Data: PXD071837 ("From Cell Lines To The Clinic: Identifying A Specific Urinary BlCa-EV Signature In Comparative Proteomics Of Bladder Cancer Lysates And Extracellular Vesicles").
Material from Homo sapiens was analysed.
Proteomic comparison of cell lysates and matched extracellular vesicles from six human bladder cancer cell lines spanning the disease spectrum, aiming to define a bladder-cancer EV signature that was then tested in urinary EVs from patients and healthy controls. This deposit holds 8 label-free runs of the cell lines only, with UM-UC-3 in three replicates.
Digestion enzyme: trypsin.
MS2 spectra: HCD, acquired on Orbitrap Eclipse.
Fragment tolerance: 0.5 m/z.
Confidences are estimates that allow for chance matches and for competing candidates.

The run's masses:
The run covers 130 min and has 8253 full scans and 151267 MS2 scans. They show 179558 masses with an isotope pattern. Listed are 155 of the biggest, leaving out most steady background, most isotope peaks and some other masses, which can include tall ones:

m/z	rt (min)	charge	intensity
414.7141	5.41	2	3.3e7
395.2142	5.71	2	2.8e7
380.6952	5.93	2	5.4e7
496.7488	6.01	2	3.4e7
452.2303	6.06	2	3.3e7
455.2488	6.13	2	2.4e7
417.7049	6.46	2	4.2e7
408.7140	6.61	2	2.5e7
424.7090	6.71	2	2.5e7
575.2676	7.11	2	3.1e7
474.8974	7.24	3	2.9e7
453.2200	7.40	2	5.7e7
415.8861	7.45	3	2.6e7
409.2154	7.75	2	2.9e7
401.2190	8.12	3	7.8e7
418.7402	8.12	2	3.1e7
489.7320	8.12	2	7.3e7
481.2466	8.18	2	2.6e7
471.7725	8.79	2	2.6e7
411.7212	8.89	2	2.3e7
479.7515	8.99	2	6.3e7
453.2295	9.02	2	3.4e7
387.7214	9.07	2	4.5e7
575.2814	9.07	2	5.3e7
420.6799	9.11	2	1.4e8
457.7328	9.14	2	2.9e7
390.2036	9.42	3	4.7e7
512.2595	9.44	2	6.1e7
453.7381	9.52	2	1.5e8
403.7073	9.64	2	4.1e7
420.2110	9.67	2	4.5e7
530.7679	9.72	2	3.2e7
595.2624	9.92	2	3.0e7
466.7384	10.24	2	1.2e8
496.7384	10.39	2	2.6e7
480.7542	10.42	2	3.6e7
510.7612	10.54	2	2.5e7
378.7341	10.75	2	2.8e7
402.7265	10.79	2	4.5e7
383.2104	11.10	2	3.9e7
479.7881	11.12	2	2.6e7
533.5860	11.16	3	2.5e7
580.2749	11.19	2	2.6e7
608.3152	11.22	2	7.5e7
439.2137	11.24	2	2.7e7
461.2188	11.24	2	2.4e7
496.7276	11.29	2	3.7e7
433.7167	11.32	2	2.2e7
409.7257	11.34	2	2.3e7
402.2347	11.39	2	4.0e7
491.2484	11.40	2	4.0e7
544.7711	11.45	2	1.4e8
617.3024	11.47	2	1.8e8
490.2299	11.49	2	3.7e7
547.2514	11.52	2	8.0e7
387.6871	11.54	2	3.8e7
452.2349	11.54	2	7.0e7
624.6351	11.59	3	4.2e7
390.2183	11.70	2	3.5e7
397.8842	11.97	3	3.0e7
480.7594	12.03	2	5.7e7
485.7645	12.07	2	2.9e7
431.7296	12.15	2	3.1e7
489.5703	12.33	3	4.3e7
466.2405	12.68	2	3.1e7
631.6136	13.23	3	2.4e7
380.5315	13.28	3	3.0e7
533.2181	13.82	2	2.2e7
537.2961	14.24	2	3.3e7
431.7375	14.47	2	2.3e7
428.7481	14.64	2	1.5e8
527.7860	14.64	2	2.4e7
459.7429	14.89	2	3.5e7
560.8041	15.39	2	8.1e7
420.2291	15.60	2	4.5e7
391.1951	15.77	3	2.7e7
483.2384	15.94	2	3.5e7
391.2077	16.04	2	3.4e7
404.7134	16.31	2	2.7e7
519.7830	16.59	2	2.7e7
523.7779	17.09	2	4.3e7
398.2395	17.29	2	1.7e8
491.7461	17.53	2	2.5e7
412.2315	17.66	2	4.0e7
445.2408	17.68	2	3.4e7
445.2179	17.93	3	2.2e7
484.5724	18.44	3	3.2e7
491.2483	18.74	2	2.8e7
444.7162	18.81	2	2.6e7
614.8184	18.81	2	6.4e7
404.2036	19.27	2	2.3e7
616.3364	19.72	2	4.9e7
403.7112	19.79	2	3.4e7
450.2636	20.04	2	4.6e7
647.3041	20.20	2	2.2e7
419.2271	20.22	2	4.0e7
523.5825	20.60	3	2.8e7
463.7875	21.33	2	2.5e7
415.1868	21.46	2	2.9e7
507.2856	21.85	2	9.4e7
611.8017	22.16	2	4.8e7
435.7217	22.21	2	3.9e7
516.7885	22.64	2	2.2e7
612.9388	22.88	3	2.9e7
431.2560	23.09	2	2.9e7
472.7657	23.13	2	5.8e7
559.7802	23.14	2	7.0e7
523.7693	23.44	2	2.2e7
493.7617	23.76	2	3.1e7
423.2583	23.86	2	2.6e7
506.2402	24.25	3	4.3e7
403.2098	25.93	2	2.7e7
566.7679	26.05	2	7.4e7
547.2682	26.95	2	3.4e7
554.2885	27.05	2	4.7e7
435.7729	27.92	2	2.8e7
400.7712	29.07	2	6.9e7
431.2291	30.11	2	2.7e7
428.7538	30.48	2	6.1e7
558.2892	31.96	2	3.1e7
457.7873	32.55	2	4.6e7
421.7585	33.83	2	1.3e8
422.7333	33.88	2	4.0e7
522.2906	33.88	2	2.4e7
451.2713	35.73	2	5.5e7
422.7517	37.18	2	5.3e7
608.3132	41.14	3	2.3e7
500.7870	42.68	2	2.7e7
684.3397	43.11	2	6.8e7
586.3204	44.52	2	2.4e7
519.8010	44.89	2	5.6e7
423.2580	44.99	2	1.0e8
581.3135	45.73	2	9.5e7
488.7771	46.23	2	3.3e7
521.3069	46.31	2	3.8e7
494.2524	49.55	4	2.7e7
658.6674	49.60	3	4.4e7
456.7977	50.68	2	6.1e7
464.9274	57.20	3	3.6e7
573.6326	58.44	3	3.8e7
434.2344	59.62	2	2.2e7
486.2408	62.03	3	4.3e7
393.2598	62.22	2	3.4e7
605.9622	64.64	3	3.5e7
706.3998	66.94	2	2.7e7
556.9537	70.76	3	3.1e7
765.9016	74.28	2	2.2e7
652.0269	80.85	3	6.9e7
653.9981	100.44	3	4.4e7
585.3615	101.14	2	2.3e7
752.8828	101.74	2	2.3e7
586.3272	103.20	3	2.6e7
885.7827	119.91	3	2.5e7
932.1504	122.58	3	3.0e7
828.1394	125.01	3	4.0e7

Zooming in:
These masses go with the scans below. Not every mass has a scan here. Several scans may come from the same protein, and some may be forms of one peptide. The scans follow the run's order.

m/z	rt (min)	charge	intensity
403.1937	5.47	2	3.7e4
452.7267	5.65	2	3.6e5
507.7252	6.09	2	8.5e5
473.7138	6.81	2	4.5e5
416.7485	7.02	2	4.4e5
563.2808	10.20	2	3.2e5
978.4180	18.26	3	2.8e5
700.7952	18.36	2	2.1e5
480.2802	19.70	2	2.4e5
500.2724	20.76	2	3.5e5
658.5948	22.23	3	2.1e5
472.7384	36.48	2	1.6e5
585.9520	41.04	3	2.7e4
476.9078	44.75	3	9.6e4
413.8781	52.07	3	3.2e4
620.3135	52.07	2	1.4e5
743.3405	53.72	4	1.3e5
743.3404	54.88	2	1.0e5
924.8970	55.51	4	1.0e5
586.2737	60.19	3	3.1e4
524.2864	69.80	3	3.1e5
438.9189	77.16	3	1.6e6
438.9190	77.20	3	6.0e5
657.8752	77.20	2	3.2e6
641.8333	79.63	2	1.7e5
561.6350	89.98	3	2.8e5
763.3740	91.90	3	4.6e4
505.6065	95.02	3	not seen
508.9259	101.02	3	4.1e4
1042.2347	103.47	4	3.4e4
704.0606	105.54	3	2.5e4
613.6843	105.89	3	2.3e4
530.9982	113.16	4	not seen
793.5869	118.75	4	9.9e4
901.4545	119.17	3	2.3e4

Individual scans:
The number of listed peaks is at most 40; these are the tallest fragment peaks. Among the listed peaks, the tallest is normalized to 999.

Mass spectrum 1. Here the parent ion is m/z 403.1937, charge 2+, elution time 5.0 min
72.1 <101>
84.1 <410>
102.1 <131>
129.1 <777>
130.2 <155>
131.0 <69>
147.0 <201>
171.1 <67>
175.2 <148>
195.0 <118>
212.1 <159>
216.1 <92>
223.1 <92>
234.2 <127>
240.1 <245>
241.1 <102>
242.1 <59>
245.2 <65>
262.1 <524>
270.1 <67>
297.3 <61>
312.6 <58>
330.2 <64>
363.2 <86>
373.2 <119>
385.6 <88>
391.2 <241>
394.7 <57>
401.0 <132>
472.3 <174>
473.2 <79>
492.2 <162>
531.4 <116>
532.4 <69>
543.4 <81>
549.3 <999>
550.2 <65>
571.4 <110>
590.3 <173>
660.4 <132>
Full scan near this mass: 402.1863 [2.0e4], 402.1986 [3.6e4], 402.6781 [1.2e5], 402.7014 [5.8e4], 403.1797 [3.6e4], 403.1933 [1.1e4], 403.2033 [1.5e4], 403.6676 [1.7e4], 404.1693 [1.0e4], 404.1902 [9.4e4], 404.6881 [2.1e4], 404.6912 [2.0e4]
Assignments: y1 175.2; b2 216.1; y2-NH3 245.2; y2 262.1; b3-NH3 270.1; y6-H2O++ 330.2; y3-H2O 373.2; y3 391.2; y5 590.3
Candidate peptides:
1) QSAQESR (prob. 0.98)
From: Cyclic AMP-responsive element-binding protein 3-like protein 3 (CREB3L3, Q68CJ9)

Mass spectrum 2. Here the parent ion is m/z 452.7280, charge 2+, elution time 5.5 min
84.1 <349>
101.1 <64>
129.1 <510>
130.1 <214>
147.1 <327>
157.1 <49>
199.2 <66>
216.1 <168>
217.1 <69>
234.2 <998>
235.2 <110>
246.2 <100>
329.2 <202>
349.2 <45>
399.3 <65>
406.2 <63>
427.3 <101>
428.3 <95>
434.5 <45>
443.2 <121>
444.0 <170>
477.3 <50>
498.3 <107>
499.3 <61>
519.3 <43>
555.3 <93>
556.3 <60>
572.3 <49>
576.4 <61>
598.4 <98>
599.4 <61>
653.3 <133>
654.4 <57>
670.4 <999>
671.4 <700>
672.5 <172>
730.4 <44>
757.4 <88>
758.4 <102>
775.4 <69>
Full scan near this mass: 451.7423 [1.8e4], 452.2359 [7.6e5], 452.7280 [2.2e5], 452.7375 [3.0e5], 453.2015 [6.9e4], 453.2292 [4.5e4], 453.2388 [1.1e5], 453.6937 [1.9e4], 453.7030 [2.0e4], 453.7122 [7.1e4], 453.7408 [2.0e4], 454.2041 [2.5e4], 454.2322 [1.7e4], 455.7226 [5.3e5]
Assignments: a1 129.1; y1 147.1; y2-H2O 216.1; y2 234.2; b3 329.2; y3 349.2; y4 406.2; b4 428.3; parent-H2O++ 444.0; y5 477.3; b6 556.3; y6 576.4; b7-H2O 653.3; b8 758.4
Candidate peptides:
1) RGN(+0.98)VAGDSK (prob. 0.95)
From: Elongation factor 1-alpha 1 (EEF1A1, P68104) (or a close relative)

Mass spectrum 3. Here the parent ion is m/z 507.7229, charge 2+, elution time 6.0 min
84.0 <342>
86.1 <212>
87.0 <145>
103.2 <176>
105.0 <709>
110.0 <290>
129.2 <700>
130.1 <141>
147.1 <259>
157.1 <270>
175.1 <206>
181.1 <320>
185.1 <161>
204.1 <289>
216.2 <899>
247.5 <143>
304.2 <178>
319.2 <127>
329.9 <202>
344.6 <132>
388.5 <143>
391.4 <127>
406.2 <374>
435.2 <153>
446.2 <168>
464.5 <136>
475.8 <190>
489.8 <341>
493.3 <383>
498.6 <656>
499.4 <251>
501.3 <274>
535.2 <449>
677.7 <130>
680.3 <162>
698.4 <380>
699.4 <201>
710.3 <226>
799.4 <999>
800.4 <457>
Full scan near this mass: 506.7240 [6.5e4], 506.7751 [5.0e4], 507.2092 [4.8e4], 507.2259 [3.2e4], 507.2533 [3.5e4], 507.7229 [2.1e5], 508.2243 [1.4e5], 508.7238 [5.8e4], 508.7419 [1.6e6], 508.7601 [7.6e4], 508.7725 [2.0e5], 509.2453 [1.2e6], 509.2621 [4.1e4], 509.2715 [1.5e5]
Assignments: y1-H2O 129.2; y1 147.1; y2 or y4++ 204.1; b2 216.2; y3 319.2; y4 406.2; y8++ 464.5; parent-H2O++ 498.6; y5 535.2; y6-H2O 680.3; y6 698.4; y6 13C 699.4; y7 799.4; y7 13C 800.4
Candidate peptides:
1) SQTYESDGK (prob. 0.99)
From: Disintegrin and metalloproteinase domain-containing protein 9 (ADAM9, Q13443)

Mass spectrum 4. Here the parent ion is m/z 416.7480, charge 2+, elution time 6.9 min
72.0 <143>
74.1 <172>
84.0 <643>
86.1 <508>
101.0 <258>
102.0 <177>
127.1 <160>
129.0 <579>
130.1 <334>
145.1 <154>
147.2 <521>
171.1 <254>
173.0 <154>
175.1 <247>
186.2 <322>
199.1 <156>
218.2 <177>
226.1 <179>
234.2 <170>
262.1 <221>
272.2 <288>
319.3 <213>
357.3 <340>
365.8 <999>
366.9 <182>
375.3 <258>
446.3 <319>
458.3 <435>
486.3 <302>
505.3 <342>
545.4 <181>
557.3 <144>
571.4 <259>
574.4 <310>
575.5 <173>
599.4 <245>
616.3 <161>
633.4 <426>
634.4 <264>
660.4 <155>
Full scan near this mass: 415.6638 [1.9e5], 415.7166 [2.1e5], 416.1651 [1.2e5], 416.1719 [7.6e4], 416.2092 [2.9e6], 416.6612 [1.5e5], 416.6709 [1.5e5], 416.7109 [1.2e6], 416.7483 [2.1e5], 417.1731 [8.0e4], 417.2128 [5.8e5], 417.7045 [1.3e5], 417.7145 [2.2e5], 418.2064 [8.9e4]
Assignments: imm V 72.0; imm L/I 86.1; a2 147.2; y1 or b2 175.1; a3 234.2; b3 262.1; b4 375.3; b5 446.3; y4 458.3; b6 545.4; y5 571.4
Candidate peptides:
1) SSSIAVLR (prob. 0.75)
2) RETVISK (prob. 0.05)
3) none of these (prob. 0.20)
Different peptides fit this precursor.
From: ALX homeobox protein 1 (ALX1, Q15699), if the peptide is right

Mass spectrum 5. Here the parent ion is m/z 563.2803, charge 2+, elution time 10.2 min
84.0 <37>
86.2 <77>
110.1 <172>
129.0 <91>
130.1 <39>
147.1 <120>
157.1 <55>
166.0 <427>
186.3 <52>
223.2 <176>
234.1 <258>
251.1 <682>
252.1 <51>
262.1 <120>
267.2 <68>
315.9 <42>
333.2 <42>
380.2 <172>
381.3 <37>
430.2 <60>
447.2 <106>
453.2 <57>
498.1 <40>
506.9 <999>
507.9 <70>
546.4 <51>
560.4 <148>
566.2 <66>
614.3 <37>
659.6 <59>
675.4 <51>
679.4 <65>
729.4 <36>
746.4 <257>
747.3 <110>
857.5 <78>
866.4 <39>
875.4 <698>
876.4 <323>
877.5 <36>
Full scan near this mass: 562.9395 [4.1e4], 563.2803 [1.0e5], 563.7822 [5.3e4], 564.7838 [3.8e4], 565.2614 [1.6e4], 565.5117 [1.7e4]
Assignments: imm H 110.1; y1-H2O 129.0; y1 147.1; a2 223.2; b2-NH3 234.1; b2 251.1; y2 262.1; y3 333.2; b3 380.2; b3 13C 381.3; y4-NH3 430.2; y4 447.2; y9++ 506.9; y5 560.4; b5 566.2; y6 675.4; b6 679.4; y7-NH3 729.4; y7 746.4; y7 13C 747.3; y8-H2O 857.5; y8 875.4; y8 13C 876.4
Candidate peptides:
1) IHEADINADK (prob. 0.99)
From: Serine incorporator 3 (SERINC3, Q13530)

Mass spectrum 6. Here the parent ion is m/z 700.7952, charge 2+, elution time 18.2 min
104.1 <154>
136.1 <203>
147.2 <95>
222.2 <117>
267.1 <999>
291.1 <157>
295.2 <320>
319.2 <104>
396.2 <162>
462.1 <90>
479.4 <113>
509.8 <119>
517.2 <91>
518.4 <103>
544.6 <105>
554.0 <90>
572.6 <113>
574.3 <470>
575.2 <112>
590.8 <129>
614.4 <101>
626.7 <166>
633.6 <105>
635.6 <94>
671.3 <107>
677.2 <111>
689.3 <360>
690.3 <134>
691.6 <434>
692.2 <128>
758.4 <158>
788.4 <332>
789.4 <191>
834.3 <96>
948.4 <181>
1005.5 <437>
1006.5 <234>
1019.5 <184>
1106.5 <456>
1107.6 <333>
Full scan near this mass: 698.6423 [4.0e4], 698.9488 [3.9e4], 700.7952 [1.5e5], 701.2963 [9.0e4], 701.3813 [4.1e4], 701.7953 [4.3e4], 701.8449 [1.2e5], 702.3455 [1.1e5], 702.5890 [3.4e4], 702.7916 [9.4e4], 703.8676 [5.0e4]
Assignments: imm Y 136.1; y1 147.2; a2 267.1; y3 291.1; b2 295.2; b3 396.2; y5 517.2; y11++ 554.0; y6 574.3; y6 13C 575.2; y12++ 635.6; y7-H2O 671.3; y7 689.3; y7 13C 690.3; parent-H2O++ 691.6; y8 788.4; y8 13C 789.4; y9 948.4; y10 1005.5; y10 13C 1006.5; y11 1106.5; y11 13C 1107.6
Candidate peptides:
1) MYTGC(+57.02)VDGPEGSK (prob. 0.99)
From: Guanine nucleotide-binding protein subunit alpha-15 (GNA15, P30679)

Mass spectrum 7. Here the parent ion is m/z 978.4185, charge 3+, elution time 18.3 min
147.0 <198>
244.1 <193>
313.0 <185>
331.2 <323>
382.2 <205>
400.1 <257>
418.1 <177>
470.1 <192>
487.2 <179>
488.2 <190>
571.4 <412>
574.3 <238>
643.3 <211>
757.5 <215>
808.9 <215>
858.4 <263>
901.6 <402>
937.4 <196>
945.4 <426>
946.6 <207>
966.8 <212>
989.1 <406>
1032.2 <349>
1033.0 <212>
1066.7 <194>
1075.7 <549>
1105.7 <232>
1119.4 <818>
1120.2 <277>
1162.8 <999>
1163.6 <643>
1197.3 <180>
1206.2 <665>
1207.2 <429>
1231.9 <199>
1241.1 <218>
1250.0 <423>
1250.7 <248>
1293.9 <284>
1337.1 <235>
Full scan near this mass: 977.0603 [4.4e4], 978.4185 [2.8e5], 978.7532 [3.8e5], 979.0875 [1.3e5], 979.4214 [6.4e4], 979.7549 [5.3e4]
Assignments: y1 or a2 147.0; b3-H2O 244.1; b4-H2O 331.2; b5-H2O 418.1; y5 571.4; y7 757.5; y19++ 901.6; y22++ 1032.2; y23-H2O++ 1066.7; y23++ 1075.7; y11 1105.7; y24++ 1119.4; y25++ 1162.8; y26-H2O++ 1197.3; y26++ 1206.2; y27++ 1250.0
Candidate peptides:
1) SSSSSSSSSSSSSSSSSSSSSGPGHGEPDVLK (prob. 0.90)
From: a variant or close relative of Transmembrane protein 40 (TMEM40, Q8WWA1)

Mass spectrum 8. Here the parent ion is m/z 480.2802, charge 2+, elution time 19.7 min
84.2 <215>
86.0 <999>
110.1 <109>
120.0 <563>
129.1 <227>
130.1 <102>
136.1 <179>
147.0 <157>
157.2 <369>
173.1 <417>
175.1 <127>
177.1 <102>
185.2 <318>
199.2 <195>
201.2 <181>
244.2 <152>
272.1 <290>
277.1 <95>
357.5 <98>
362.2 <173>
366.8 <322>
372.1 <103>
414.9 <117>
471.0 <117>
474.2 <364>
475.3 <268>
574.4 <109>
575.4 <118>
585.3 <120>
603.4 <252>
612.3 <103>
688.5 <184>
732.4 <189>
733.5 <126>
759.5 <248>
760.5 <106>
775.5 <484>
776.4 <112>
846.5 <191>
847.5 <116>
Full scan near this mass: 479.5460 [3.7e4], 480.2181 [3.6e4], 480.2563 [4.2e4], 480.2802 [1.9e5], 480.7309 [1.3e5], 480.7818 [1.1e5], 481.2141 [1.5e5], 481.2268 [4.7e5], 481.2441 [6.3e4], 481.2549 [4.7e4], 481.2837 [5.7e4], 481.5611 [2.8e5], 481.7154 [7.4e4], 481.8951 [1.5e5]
Assignments: y1-H2O 129.1; a2 157.2; b2 185.2; a3 244.2; b3 272.1; y3 362.2; y4 475.3; y5 574.4; y6 688.5; y7 775.5; y7 13C 776.4; y8 846.5; y8 13C 847.5
Candidate peptides:
1) IASNVLNTK (prob. 0.99)
From: General transcription factor 3C polypeptide 1 (GTF3C1, Q12789)

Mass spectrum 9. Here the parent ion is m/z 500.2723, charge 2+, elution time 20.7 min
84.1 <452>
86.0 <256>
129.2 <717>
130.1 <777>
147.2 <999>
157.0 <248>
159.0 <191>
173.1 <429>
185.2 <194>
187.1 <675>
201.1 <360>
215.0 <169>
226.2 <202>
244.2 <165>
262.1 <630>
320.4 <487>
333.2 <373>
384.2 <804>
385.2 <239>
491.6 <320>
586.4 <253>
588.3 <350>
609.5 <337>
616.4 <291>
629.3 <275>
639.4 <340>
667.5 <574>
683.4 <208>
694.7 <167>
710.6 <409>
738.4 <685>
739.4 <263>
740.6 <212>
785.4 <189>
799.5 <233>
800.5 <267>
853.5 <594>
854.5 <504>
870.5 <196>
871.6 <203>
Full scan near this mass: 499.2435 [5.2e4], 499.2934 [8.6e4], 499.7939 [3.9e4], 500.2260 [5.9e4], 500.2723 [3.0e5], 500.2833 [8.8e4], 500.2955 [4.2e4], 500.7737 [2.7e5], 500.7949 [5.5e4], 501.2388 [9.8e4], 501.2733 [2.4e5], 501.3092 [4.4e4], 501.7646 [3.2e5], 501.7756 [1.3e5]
Assignments: a1 129.2; y1 147.2; imm W 159.0; y2-H2O 244.2; y2 262.1; y3 333.2; b3 384.2; b3 13C 385.2; parent-H2O++ 491.6; y5 616.4; b5 667.5; b6 738.4; b6 13C 739.4; b7 853.5
Candidate peptides:
1) RLNPWADK (prob. 0.99)
From: Patatin-like phospholipase domain-containing protein 6 (PNPLA6, Q8IY17)

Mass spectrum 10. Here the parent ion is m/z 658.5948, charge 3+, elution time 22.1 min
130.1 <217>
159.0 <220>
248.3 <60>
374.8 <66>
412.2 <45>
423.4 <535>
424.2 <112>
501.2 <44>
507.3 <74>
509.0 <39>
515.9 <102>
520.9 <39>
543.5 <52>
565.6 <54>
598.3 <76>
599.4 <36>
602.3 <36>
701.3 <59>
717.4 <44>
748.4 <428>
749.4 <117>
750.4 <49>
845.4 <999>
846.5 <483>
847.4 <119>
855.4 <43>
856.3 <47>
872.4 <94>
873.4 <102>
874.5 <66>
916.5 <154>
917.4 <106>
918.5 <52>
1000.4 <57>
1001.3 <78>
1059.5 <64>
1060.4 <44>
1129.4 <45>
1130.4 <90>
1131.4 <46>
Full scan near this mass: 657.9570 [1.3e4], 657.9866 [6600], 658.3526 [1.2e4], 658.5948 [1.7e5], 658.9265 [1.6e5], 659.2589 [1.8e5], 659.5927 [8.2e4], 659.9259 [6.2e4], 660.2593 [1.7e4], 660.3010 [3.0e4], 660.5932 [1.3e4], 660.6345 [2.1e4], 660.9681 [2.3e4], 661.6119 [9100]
Assignments: y1-NH3 130.1; imm W 159.0; y2 248.3; y6++ 374.8; b3 412.2; y7++ 423.4; b8-H2O++ 520.9; b5 701.3; y6 748.4; y6 13C 749.4; y7 845.4; y7 13C 846.5; b7 872.4; y8 916.5; y8 13C 917.4; b9 1129.4
Candidate peptides:
1) NC(+57.02)HC(+57.02)ENGWAPPNC(+57.02)ETK (prob. 0.90)
From: Disintegrin and metalloproteinase domain-containing protein 9 (ADAM9, Q13443)

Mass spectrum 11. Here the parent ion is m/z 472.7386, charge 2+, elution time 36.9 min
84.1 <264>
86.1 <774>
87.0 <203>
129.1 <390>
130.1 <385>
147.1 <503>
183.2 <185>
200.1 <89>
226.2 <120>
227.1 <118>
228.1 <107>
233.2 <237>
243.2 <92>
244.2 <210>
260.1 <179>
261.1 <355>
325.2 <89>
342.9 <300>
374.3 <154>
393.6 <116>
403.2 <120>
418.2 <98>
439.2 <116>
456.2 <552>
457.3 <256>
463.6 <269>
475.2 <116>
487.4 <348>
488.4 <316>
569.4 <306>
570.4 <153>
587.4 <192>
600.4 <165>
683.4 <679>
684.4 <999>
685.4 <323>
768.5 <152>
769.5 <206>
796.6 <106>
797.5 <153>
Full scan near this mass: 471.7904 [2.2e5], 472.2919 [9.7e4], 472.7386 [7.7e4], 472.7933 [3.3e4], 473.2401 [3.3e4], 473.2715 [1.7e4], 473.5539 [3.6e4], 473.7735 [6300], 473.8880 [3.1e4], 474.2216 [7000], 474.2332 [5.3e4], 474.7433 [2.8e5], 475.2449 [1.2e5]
Assignments: y1-H2O 129.1; y1 147.1; y2-H2O 243.2; y4++ or y2-NH3 244.2; b3 260.1; y2 261.1; parent-H2O++ 463.6; y4 487.4; b6 587.4; b7 684.4; y6 685.4; y7-H2O 768.5
Candidate peptides:
1) SATTPEPNK (prob. 0.95)
From: Gamma-aminobutyric acid receptor subunit alpha-2 (GABRA2, P47869)

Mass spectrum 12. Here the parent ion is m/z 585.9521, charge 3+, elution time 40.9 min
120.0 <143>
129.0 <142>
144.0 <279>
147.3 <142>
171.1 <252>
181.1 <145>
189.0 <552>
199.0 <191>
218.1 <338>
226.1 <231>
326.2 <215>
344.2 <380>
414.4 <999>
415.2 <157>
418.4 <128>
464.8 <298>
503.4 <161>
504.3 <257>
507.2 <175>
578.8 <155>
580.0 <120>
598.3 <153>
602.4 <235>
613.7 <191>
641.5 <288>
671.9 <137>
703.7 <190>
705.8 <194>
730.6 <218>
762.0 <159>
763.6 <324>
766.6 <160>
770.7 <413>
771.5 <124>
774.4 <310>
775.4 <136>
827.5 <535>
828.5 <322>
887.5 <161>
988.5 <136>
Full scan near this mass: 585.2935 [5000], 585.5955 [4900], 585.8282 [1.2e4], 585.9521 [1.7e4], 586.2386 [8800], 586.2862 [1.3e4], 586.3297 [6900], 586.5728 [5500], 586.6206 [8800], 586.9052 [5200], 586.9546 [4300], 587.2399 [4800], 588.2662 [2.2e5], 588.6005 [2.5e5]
Assignments: y1 147.3; a2 189.0; b2-H2O 199.0; y2 218.1; y7++ 344.2; y4 418.4; y12++ 598.3; y13++ 641.5; y14++ or b14++ 705.8; y15++ 770.7; y8 774.4; y8 13C 775.4; y9 887.5
Candidate peptides:
1) DTEESGLHLSPTAAEAK (prob. 0.99)
From: a variant or close relative of Na(+)/H(+) exchange regulatory cofactor NHE-RF2 (NHERF2, Q15599)

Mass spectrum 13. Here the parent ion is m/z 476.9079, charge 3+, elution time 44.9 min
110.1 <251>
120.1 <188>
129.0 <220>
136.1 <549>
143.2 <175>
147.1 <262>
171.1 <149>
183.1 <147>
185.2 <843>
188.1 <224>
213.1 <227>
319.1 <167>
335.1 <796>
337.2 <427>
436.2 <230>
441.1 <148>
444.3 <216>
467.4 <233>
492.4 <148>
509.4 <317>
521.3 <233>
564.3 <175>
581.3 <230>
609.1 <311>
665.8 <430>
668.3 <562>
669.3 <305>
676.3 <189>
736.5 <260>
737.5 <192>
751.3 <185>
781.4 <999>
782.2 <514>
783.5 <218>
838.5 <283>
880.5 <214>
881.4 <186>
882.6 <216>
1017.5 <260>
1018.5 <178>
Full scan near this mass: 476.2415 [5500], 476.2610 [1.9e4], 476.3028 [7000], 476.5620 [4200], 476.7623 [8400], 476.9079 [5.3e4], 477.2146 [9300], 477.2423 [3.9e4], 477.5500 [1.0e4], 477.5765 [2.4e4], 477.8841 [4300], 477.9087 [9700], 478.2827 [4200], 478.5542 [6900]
Assignments: imm H 110.1; a2 185.2; b2 213.1; y2 335.1; y7++ 441.1; y8++ 509.4; y9-H2O++ or y4-NH3 564.3; y4 581.3; y10++ 609.1; y11++ 665.8; y5 668.3; y5 13C 669.3; y6 781.4; y6 13C 782.2; y7 880.5; y8 1017.5; y8 13C 1018.5
Candidate peptides:
1) VIAQHVLSMDC(+57.02)R (prob. 0.99)
From: Breast cancer anti-estrogen resistance protein 3 (BCAR3, O75815)

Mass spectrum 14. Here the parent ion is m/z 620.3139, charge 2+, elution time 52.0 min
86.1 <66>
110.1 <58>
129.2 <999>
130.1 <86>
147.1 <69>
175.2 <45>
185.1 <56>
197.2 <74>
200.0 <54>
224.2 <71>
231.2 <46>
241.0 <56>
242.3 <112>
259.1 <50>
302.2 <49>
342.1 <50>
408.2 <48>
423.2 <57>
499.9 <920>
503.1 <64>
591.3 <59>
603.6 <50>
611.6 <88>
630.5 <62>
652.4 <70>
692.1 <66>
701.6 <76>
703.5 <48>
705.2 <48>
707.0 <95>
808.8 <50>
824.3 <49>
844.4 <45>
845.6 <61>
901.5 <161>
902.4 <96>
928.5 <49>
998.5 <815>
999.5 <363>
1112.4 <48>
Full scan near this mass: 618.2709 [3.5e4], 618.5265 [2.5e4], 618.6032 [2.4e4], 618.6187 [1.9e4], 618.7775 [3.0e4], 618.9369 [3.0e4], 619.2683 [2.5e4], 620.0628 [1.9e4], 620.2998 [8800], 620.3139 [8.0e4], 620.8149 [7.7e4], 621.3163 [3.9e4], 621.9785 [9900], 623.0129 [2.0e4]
Assignments: imm L/I 86.1; y1-H2O 129.2; y1 147.1; b2-H2O 224.2; b2 242.3; y4 408.2; y9++ 499.9; parent-H2O++ 611.6; b6 703.5; y7 844.4; y8 901.5; y8 13C 902.4; b9-H2O 928.5; y9 998.5; y9 13C 999.5
Candidate peptides:
1) KIPGFC(+57.02)EGGFK (prob. 0.99)
From: Serine incorporator 3 (SERINC3, Q13530)

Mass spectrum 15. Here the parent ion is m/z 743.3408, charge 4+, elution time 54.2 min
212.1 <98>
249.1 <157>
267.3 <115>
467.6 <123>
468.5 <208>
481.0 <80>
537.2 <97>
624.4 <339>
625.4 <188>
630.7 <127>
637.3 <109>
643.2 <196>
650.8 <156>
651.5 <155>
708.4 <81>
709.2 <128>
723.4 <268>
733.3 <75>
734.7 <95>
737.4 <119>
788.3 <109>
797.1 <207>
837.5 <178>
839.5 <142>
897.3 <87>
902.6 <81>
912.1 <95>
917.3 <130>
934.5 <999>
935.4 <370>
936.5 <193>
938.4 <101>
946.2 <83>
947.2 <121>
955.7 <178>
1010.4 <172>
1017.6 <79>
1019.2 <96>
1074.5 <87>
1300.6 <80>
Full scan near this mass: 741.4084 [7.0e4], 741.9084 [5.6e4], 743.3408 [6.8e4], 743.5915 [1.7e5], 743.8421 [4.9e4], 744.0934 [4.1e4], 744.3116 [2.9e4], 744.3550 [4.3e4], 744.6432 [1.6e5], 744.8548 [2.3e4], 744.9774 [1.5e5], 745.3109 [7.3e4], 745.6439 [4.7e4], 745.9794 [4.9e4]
Assignments: b2-H2O 249.1; b2 267.3; b8++ 481.0; y4 or b9++ 537.2; y5 624.4; b17+++ 637.3; b11++ 650.8; y6 723.4; b13++ 797.1; y7 837.5; y8 934.5; y8 13C 935.4; b17-H2O++ 946.2; b18++ 1019.2; y19++ 1074.5; b11 1300.6
Candidate peptides:
1) EHANDQQHIQVYEN(+0.98)GGSQPNVSSQFR (prob. 0.80)
2) none of these (prob. 0.20)
From: Testis-expressed protein 10 (TEX10, Q9NXF1), if the peptide is right

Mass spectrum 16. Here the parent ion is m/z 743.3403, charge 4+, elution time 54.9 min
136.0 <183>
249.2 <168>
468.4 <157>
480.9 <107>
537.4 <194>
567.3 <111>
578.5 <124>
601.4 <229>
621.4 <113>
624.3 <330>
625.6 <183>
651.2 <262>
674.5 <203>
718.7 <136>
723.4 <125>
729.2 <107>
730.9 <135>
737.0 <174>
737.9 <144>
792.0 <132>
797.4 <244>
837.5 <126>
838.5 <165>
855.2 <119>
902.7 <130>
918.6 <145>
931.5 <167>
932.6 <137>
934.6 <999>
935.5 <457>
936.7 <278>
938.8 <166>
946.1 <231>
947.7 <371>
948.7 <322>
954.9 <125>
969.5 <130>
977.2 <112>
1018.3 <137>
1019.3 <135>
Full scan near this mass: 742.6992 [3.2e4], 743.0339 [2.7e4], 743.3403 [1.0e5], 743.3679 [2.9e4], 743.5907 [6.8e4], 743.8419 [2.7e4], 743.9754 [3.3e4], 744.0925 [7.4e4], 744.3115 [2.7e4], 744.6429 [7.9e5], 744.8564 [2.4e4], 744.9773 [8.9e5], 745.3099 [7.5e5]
Assignments: imm Y 136.0; b2-H2O 249.2; y8++ 468.4; b8++ 480.9; y4 537.4; b5 567.3; b10++ 601.4; y5 624.3; b11++ 651.2; y6 723.4; y7 838.5; b17++ 954.9
Candidate peptides:
1) EHANDQQHIQVYENGGSQPN(+0.98)VSSQFR (prob. 0.50)
2) EHANDQQHIQVYEN(+0.98)GGSQPNVSSQFR (prob. 0.25)
3) none of these (prob. 0.25)
The peaks do not settle the modification site.
From: Testis-expressed protein 10 (TEX10, Q9NXF1), if the peptide is right

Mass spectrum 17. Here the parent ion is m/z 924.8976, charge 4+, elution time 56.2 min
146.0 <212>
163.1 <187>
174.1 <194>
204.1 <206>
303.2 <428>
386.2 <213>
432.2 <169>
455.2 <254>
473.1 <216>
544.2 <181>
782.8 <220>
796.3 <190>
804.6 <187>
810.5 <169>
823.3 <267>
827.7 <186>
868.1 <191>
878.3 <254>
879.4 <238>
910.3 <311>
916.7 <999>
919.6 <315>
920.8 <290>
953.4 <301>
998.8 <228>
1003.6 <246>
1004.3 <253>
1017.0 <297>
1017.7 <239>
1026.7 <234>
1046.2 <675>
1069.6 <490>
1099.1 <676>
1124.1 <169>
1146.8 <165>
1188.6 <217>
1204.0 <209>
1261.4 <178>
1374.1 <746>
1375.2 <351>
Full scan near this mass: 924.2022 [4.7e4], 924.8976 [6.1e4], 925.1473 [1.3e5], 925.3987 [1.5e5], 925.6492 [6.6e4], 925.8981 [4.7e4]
Assignments: a1 146.0; b1 174.1; b2 303.2; b3-H2O 386.2; b4-H2O 473.1; b5-H2O 544.2; b8 823.3; y26+++ 1017.0; b27+++ 1017.7; y27+++ 1046.2; y28+++ 1069.6; y19++ 1146.8; y20++ 1204.0; y21++ 1261.4; y23++ 1374.1
Candidate peptides:
1) (+42.01)-METSASSSQPQDNSQVHRETEDVDYGETDFHK (prob. 0.90)
From: Transmembrane protein 40 (TMEM40, Q8WWA1)

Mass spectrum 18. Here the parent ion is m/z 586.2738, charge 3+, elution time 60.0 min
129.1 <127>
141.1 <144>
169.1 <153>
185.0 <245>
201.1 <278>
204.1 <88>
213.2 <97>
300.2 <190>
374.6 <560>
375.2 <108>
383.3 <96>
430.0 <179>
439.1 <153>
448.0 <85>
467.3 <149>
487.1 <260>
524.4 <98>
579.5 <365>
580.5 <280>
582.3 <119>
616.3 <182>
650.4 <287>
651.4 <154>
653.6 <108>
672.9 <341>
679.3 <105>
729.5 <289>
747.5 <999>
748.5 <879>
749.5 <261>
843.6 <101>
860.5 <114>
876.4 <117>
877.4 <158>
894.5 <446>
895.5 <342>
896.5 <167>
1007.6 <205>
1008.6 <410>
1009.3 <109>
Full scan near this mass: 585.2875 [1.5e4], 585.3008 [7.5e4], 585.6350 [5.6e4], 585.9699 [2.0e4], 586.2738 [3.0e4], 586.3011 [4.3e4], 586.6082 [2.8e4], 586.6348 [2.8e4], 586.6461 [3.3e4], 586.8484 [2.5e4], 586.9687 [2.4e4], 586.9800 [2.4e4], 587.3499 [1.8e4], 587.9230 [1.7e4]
Assignments: -
Candidate peptides: none found

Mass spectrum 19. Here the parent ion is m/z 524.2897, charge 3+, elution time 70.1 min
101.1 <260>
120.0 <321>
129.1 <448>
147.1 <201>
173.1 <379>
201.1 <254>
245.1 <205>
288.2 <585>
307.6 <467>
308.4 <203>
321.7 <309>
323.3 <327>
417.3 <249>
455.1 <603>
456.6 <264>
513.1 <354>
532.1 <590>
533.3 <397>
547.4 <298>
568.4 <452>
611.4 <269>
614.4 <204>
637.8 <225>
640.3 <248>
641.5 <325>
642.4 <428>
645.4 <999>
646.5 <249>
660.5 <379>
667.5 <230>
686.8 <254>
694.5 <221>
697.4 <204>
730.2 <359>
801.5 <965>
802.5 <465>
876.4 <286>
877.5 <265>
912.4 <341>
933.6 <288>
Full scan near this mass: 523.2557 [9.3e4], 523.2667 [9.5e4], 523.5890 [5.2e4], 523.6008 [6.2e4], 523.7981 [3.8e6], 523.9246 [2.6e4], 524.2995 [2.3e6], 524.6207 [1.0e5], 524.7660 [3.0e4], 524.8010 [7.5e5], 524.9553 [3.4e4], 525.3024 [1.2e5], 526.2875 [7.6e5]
Assignments: a1 129.1; y2 288.2; b5++ 321.7; y5++ 323.3; y3 417.3; y4 532.1; a5 614.4; b5 or b11++ 642.4; y5 645.4; y5 13C 646.5; y7 801.5; y7 13C 802.5
Candidate peptides:
1) RKDEIQGVIDEIR (prob. 0.99)
From: DNA mismatch repair protein Msh3 (MSH3, P20585)

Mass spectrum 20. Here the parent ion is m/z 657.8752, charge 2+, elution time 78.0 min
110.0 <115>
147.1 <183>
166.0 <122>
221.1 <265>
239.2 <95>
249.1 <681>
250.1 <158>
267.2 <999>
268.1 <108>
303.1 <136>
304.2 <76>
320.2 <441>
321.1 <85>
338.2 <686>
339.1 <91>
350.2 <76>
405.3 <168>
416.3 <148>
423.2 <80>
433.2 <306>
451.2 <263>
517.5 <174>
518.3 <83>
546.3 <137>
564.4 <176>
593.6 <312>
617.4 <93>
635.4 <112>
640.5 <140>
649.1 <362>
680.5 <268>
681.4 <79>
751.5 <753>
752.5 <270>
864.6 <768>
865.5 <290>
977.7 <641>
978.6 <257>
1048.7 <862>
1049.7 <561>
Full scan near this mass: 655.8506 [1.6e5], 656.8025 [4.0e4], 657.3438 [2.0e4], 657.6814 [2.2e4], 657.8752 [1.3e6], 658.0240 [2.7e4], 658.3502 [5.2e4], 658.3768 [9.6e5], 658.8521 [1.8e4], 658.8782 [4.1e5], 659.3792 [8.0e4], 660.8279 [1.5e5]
Assignments: imm H 110.0; y1 147.1; a2 239.2; b2-H2O 249.1; b2 267.2; y3 303.1; b3-H2O 320.2; b3 338.2; y4 416.3; a4 423.2; b4-H2O 433.2; b4 451.2; y5 517.5; b5-H2O 546.3; b5 564.4; y11++ 593.6; b6-H2O 617.4; b6 635.4; parent-H2O++ 649.1; y6 680.5; y6 13C 681.4; y7 751.5; y7 13C 752.5; y8 864.6; y8 13C 865.5; y9 977.7; y9 13C 978.6; y10 1048.7; y10 13C 1049.7
Candidate peptides:
1) EHALLAYTLGVK (prob. 0.99)
From: Elongation factor 1-alpha 1 (EEF1A1, P68104) (or a close relative)

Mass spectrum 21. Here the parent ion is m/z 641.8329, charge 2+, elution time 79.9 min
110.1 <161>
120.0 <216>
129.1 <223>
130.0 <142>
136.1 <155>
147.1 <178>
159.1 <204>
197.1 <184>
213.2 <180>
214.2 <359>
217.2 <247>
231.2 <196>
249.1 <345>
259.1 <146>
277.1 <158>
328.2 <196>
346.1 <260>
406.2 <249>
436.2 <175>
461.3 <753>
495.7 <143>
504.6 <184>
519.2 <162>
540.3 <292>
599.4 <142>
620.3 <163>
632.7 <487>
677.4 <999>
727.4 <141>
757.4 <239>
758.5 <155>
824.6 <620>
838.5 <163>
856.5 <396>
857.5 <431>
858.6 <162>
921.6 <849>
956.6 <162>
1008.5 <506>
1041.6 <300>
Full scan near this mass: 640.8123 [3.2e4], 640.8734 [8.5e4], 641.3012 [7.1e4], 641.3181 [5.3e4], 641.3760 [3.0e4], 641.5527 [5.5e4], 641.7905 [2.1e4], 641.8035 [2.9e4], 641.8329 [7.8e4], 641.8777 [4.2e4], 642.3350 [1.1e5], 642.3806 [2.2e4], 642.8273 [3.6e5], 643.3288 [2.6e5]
Assignments: imm F 120.0; y1-H2O 129.1; imm Y 136.1; y1 147.1; imm W 159.1; a2 214.2; y4 436.2; y5 599.4; parent-H2O++ 632.7; y6 727.4; y7-NH3 838.5; y8 1041.6
Candidate peptides:
1) QIWQQYFAAK (prob. 0.85)
2) none of these (prob. 0.15)
From: ATP synthase mitochondrial F1 complex assembly factor 1 (ATPAF1, Q5TC12)

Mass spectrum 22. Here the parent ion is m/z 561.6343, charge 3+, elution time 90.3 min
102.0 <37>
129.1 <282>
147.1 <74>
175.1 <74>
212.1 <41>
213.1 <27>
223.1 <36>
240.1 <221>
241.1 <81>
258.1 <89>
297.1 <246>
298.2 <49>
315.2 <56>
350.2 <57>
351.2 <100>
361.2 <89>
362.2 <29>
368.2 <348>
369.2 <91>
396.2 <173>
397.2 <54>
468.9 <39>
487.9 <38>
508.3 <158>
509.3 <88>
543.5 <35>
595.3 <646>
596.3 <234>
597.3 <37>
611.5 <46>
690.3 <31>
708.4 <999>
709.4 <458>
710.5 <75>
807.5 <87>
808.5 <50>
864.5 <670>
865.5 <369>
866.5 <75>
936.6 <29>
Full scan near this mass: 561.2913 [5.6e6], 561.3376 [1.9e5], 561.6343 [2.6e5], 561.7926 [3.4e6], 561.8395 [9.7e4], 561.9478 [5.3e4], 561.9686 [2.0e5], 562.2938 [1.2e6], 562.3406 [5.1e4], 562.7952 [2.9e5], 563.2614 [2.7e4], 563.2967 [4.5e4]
Assignments: -
Candidate peptides: unassigned

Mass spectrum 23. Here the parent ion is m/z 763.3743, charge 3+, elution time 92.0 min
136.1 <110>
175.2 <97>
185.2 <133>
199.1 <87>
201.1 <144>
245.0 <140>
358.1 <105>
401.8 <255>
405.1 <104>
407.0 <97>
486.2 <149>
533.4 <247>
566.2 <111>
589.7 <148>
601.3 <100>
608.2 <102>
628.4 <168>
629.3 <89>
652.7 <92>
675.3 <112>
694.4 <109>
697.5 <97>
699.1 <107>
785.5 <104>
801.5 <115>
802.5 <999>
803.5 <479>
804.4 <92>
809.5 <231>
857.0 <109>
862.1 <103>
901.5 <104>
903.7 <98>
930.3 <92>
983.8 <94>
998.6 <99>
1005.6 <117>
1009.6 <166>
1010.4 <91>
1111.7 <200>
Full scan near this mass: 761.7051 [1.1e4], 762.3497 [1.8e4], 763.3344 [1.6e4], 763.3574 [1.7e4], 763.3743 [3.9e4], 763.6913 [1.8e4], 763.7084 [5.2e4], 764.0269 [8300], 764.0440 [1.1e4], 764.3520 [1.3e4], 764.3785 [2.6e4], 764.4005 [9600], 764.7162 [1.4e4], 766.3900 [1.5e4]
Assignments: imm Y 136.1; y1 175.2; b2 245.0; b3 358.1; y8++ 401.8; b4 486.2; y6-NH3 601.3; b13++ 694.4; y8-NH3 785.5; y8 802.5; y8 13C 803.5; y9 901.5; b9 1005.6
Candidate peptides:
1) DELQLYGDAPGEVVPSGESGLR (prob. 0.90)
From: Transmembrane protein 40 (TMEM40, Q8WWA1)

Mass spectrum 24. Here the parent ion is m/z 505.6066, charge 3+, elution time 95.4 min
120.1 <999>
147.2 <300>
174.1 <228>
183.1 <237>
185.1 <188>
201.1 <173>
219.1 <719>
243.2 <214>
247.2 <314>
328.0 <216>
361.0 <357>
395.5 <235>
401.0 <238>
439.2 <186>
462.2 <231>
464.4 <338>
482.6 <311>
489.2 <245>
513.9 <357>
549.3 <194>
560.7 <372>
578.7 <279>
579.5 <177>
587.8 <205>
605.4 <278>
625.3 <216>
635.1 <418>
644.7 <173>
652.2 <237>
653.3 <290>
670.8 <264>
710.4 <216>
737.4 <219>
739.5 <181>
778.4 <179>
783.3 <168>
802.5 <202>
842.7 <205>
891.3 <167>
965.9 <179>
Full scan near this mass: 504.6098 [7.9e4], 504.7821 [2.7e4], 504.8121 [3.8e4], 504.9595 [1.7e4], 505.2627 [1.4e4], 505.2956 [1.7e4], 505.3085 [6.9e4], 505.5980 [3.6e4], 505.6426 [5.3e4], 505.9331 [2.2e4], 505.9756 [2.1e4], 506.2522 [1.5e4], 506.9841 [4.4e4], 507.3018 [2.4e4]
Assignments: b2-H2O 183.1; b2 201.1; y11+++ 439.2; b8++ 464.4; b10++ 578.7; b11++ 635.1; b12++ 670.8; y7 842.7
Candidate peptides:
1) EALETERVRANAR (prob. 0.90)
From: Tyrosine--tRNA ligase, mitochondrial (YARS2, Q9Y2Z4)

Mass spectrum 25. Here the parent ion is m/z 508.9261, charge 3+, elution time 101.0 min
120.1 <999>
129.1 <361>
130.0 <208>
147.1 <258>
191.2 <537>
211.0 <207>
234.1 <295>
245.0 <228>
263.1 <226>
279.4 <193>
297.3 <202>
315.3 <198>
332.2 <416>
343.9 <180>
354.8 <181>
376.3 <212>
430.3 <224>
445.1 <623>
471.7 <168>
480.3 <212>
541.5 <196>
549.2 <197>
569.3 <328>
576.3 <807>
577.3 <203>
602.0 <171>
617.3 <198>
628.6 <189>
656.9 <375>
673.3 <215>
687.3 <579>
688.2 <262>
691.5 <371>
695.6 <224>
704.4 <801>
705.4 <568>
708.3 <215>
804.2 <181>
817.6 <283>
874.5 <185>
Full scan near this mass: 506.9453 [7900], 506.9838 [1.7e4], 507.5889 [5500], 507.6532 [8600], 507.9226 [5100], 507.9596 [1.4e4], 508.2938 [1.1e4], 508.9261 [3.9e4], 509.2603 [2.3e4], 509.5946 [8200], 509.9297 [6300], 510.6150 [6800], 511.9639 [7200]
Assignments: imm F 120.1; y1-H2O 129.1; y1 147.1; a2 191.2; y3-NH3 or b3-H2O 315.3; y3 332.2; b7++ 354.8; y4 445.1; b4 480.3; y5 576.3; y5 13C 577.3; y6-NH3 687.3; y6-NH3 13C 688.2; y6 704.4; b7 708.3; y7 817.6; y8 874.5
Candidate peptides:
1) AFNFGNGLQMLGQK (prob. 0.99)
From: Fatty acid CoA ligase Acsl3 (ACSL3, O95573)

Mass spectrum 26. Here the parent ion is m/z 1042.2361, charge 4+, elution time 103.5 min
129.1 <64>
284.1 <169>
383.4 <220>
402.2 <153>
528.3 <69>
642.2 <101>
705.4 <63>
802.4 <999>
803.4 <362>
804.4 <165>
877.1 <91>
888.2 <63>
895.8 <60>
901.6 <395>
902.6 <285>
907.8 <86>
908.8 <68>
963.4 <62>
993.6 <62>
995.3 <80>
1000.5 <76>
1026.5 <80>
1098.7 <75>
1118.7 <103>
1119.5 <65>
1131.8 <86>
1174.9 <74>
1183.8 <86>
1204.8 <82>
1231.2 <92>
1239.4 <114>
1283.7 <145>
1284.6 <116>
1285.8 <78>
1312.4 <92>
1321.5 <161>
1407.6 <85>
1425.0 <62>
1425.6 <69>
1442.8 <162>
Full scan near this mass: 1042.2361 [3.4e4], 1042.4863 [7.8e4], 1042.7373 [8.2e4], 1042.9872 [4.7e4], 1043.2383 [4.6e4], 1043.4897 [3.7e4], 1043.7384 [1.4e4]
Relative to scan 23, this peptide measures about 1877.81 Da heavier. The peaks in common include that scan's y8, y8++ and y9.
Assignments: y8++ 402.2; y7 705.4; y8 802.4; y8 13C 803.4; y25+++ 877.1; y9 901.6; y9 13C 902.6; y10 1000.5; b20++ 1118.7; b33+++ 1183.8; b22++ 1239.4; y13 1283.7; y13 13C 1284.6
Candidate peptides:
1) ETEDVDC(+57.02)PGHGEPDVLKDELQLYGDAPGEVVPSGESGLR (prob. 0.90)
From: a variant or close relative of Transmembrane protein 40 (TMEM40, Q8WWA1)

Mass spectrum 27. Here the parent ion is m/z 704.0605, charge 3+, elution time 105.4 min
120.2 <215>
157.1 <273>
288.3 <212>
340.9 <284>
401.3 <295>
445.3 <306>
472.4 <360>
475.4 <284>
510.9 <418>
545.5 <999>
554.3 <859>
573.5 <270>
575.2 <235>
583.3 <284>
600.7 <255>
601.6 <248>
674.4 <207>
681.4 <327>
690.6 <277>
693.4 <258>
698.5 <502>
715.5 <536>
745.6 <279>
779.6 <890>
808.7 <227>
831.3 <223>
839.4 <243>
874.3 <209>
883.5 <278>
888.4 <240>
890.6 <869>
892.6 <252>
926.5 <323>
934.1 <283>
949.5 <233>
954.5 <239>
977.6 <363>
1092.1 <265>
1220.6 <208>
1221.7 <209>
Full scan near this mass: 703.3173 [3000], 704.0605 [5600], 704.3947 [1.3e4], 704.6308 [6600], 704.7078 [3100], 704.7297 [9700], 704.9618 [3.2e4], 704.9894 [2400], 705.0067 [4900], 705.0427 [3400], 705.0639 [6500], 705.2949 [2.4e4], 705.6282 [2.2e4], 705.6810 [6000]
Assignments: -
Candidate peptides: no peptide assigned

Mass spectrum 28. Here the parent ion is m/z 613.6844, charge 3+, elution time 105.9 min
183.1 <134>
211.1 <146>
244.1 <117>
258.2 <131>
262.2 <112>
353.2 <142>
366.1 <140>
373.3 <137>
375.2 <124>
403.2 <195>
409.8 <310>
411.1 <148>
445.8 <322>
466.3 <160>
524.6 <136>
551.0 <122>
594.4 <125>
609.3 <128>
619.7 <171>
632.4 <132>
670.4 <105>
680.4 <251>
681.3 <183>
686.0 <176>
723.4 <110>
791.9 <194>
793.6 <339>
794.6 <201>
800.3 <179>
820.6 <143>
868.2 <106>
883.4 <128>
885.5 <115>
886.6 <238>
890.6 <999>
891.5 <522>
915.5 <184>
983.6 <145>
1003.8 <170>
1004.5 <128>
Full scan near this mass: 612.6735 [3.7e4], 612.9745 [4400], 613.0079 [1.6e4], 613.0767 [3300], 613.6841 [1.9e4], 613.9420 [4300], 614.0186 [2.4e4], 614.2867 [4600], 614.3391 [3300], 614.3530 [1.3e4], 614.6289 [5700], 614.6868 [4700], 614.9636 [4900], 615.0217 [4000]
Assignments: b2 258.2; b3-H2O 353.2; y3 373.3; b6++ 375.2; b7-H2O++ or y11+++ 409.8; y8++ 445.8; b4-H2O or b8-H2O++ 466.3; b5-H2O 594.4; y6 680.4; y14++ 791.9; y7 793.6; y7 13C 794.6; y8 890.6; y8 13C 891.5; y9 1003.8
Candidate peptides:
1) QELLQHSLPLGSYLLK (prob. 0.99)
From: Pleckstrin homology domain-containing family G member 3 (PLEKHG3, A1L390)

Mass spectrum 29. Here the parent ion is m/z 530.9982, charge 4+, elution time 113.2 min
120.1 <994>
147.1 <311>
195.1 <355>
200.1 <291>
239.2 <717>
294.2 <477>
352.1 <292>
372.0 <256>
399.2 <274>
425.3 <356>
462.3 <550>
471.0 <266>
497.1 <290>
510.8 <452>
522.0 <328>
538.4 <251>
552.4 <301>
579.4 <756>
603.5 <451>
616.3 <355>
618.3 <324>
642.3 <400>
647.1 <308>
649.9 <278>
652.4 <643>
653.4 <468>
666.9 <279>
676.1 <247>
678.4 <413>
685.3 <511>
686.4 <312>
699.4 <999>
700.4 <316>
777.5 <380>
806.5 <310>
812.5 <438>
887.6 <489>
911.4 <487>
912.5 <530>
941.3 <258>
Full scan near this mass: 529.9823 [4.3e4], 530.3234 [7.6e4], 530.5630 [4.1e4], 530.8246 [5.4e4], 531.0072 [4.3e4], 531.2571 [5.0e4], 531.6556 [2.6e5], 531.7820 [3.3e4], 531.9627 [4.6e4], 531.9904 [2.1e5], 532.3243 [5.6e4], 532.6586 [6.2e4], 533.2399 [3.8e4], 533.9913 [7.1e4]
Assignments: y1 147.1; a3 200.1; b8++ 372.0; y6 618.3; y15++ 777.5
Candidate peptides:
1) AGVRPSSSGSAWEAC(+57.02)SEAPSK (prob. 0.90)
From: General transcription factor 3C polypeptide 1 (GTF3C1, Q12789)

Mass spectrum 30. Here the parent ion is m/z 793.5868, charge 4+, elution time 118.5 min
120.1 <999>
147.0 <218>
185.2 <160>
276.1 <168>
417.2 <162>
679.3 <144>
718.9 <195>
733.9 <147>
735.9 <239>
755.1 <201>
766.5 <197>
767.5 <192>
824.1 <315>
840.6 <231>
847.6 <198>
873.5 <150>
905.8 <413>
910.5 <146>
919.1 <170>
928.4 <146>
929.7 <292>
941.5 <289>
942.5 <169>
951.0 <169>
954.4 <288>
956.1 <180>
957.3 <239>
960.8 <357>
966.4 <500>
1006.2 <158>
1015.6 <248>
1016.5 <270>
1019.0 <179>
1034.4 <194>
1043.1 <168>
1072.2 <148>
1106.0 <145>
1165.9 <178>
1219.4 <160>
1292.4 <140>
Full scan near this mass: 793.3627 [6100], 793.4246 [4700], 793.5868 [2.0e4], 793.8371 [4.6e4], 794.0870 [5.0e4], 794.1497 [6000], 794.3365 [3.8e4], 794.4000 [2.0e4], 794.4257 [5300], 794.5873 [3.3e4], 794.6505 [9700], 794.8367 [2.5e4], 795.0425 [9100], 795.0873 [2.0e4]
Assignments: imm F 120.1; b14++ 824.1; y15++ 905.8; y16-H2O++ 954.4; b17++ 966.4
Candidate peptides:
1) C(+57.02)LDANEAEPVFDEREGVDEYNEMPM(+15.99)PV (prob. 0.30)
2) C(+57.02)LDANEAEPVFDEREGVDEYNEM(+15.99)PMPV (prob. 0.30)
3) none of these (prob. 0.40)
The peaks do not settle the modification site.
From: Anion exchange protein 2 (SLC4A2, P04920), if the peptide is right

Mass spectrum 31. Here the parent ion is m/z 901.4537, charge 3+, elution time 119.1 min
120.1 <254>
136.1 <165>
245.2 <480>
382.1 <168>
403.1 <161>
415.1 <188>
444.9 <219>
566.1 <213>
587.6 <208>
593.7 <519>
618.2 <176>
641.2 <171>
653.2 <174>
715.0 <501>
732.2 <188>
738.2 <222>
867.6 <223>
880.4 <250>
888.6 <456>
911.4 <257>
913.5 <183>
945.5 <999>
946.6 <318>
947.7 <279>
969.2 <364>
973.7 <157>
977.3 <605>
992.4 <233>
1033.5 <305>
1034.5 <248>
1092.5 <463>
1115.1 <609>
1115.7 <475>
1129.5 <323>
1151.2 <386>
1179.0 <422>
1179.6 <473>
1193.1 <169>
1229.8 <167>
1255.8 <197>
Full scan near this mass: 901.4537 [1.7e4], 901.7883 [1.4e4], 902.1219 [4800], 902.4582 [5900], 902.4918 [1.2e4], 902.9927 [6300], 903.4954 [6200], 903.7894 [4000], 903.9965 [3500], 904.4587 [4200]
Assignments: imm F 120.1; imm Y 136.1; b2 245.2; b4 403.1; y7++ 444.9; b7-H2O 732.2; y7 888.6; y8 945.5; y8 13C 946.6; y16++ 977.3; y17++ 1033.5; y9 1092.5; y18++ 1115.1; y20++ 1179.6; y21++ 1229.8; y10 1255.8
Candidate peptides:
1) DETGAYLIDRDPTYFGPILNYLR (prob. 0.90)
From: BTB/POZ domain-containing protein KCTD2 (KCTD2, Q14681)

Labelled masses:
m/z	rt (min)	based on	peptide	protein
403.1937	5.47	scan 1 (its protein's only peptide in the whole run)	QSAQESR	CREB3L3 (rests on one peptide)
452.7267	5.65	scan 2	RGN(+0.98)VAGDSK	EEF1A1 (or a close relative)
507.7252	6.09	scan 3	SQTYESDGK	ADAM9
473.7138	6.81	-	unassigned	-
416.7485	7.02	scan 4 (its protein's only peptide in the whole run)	SSSIAVLR (uncertain)	ALX1, if the peptide is right (rests on one peptide)
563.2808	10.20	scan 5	IHEADINADK	SERINC3
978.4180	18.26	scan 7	SSSSSSSSSSSSSSSSSSSSSGPGHGEPDVLK	a variant or close relative of TMEM40
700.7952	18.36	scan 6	MYTGC(+57.02)VDGPEGSK	GNA15
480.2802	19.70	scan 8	IASNVLNTK	GTF3C1
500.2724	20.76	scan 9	RLNPWADK	PNPLA6
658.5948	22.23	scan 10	NC(+57.02)HC(+57.02)ENGWAPPNC(+57.02)ETK	ADAM9
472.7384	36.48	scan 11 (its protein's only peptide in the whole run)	SATTPEPNK	GABRA2 (rests on one peptide)
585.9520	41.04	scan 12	DTEESGLHLSPTAAEAK	a variant or close relative of NHERF2
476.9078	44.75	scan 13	VIAQHVLSMDC(+57.02)R	BCAR3
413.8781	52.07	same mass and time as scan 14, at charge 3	KIPGFC(+57.02)EGGFK	SERINC3
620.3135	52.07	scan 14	KIPGFC(+57.02)EGGFK	SERINC3
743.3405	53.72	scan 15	EHANDQQHIQVYEN(+0.98)GGSQPNVSSQFR (uncertain)	TEX10, if the peptide is right
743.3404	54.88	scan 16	EHANDQQHIQVYENGGSQPN(+0.98)VSSQFR (only a guess)	TEX10, if the peptide is right
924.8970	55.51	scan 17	(+42.01)-METSASSSQPQDNSQVHRETEDVDYGETDFHK	TMEM40
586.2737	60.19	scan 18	unassigned	-
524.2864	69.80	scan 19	RKDEIQGVIDEIR	MSH3
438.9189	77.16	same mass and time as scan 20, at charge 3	EHALLAYTLGVK	EEF1A1 (or a close relative)
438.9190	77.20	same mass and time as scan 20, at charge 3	EHALLAYTLGVK	EEF1A1 (or a close relative)
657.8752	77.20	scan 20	EHALLAYTLGVK	EEF1A1 (or a close relative)
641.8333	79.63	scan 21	QIWQQYFAAK	ATPAF1
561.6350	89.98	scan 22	unassigned	-
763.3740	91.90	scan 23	DELQLYGDAPGEVVPSGESGLR	TMEM40
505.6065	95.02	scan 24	EALETERVRANAR	YARS2
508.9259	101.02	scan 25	AFNFGNGLQMLGQK	ACSL3
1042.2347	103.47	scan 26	ETEDVDC(+57.02)PGHGEPDVLKDELQLYGDAPGEVVPSGESGLR	a variant or close relative of TMEM40
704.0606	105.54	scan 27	unassigned	-
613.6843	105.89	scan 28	QELLQHSLPLGSYLLK	PLEKHG3
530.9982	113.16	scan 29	AGVRPSSSGSAWEAC(+57.02)SEAPSK	GTF3C1
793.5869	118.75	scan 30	C(+57.02)LDANEAEPVFDEREGVDEYNEMPM(+15.99)PV (only a guess)	SLC4A2, if the peptide is right
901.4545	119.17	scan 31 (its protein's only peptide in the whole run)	DETGAYLIDRDPTYFGPILNYLR	KCTD2 (rests on one peptide)

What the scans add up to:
- Scans 2 and 20: 2 peptides of Elongation factor 1-alpha 1 (EEF1A1, P68104). These scans cover residues 135-146 and 322-330 of its 462 residues. Each could also come from a close relative.
- Scans 3 and 10: 2 peptides of Disintegrin and metalloproteinase domain-containing protein 9 (ADAM9, Q13443). These scans cover residues 661-676 and 733-741 of its 819 residues.
- Scans 5 and 14: 2 peptides of Serine incorporator 3 (SERINC3, Q13530). These scans cover residues 67-87 of its 473 residues.
- Scans 7, 17, 23 and 26: 4 peptides of Transmembrane protein 40 (TMEM40, Q8WWA1) or of its close relatives.
- Scans 8 and 29: 2 peptides of General transcription factor 3C polypeptide 1 (GTF3C1, Q12789). These scans cover residues 839-859 and 1278-1286 of its 2109 residues.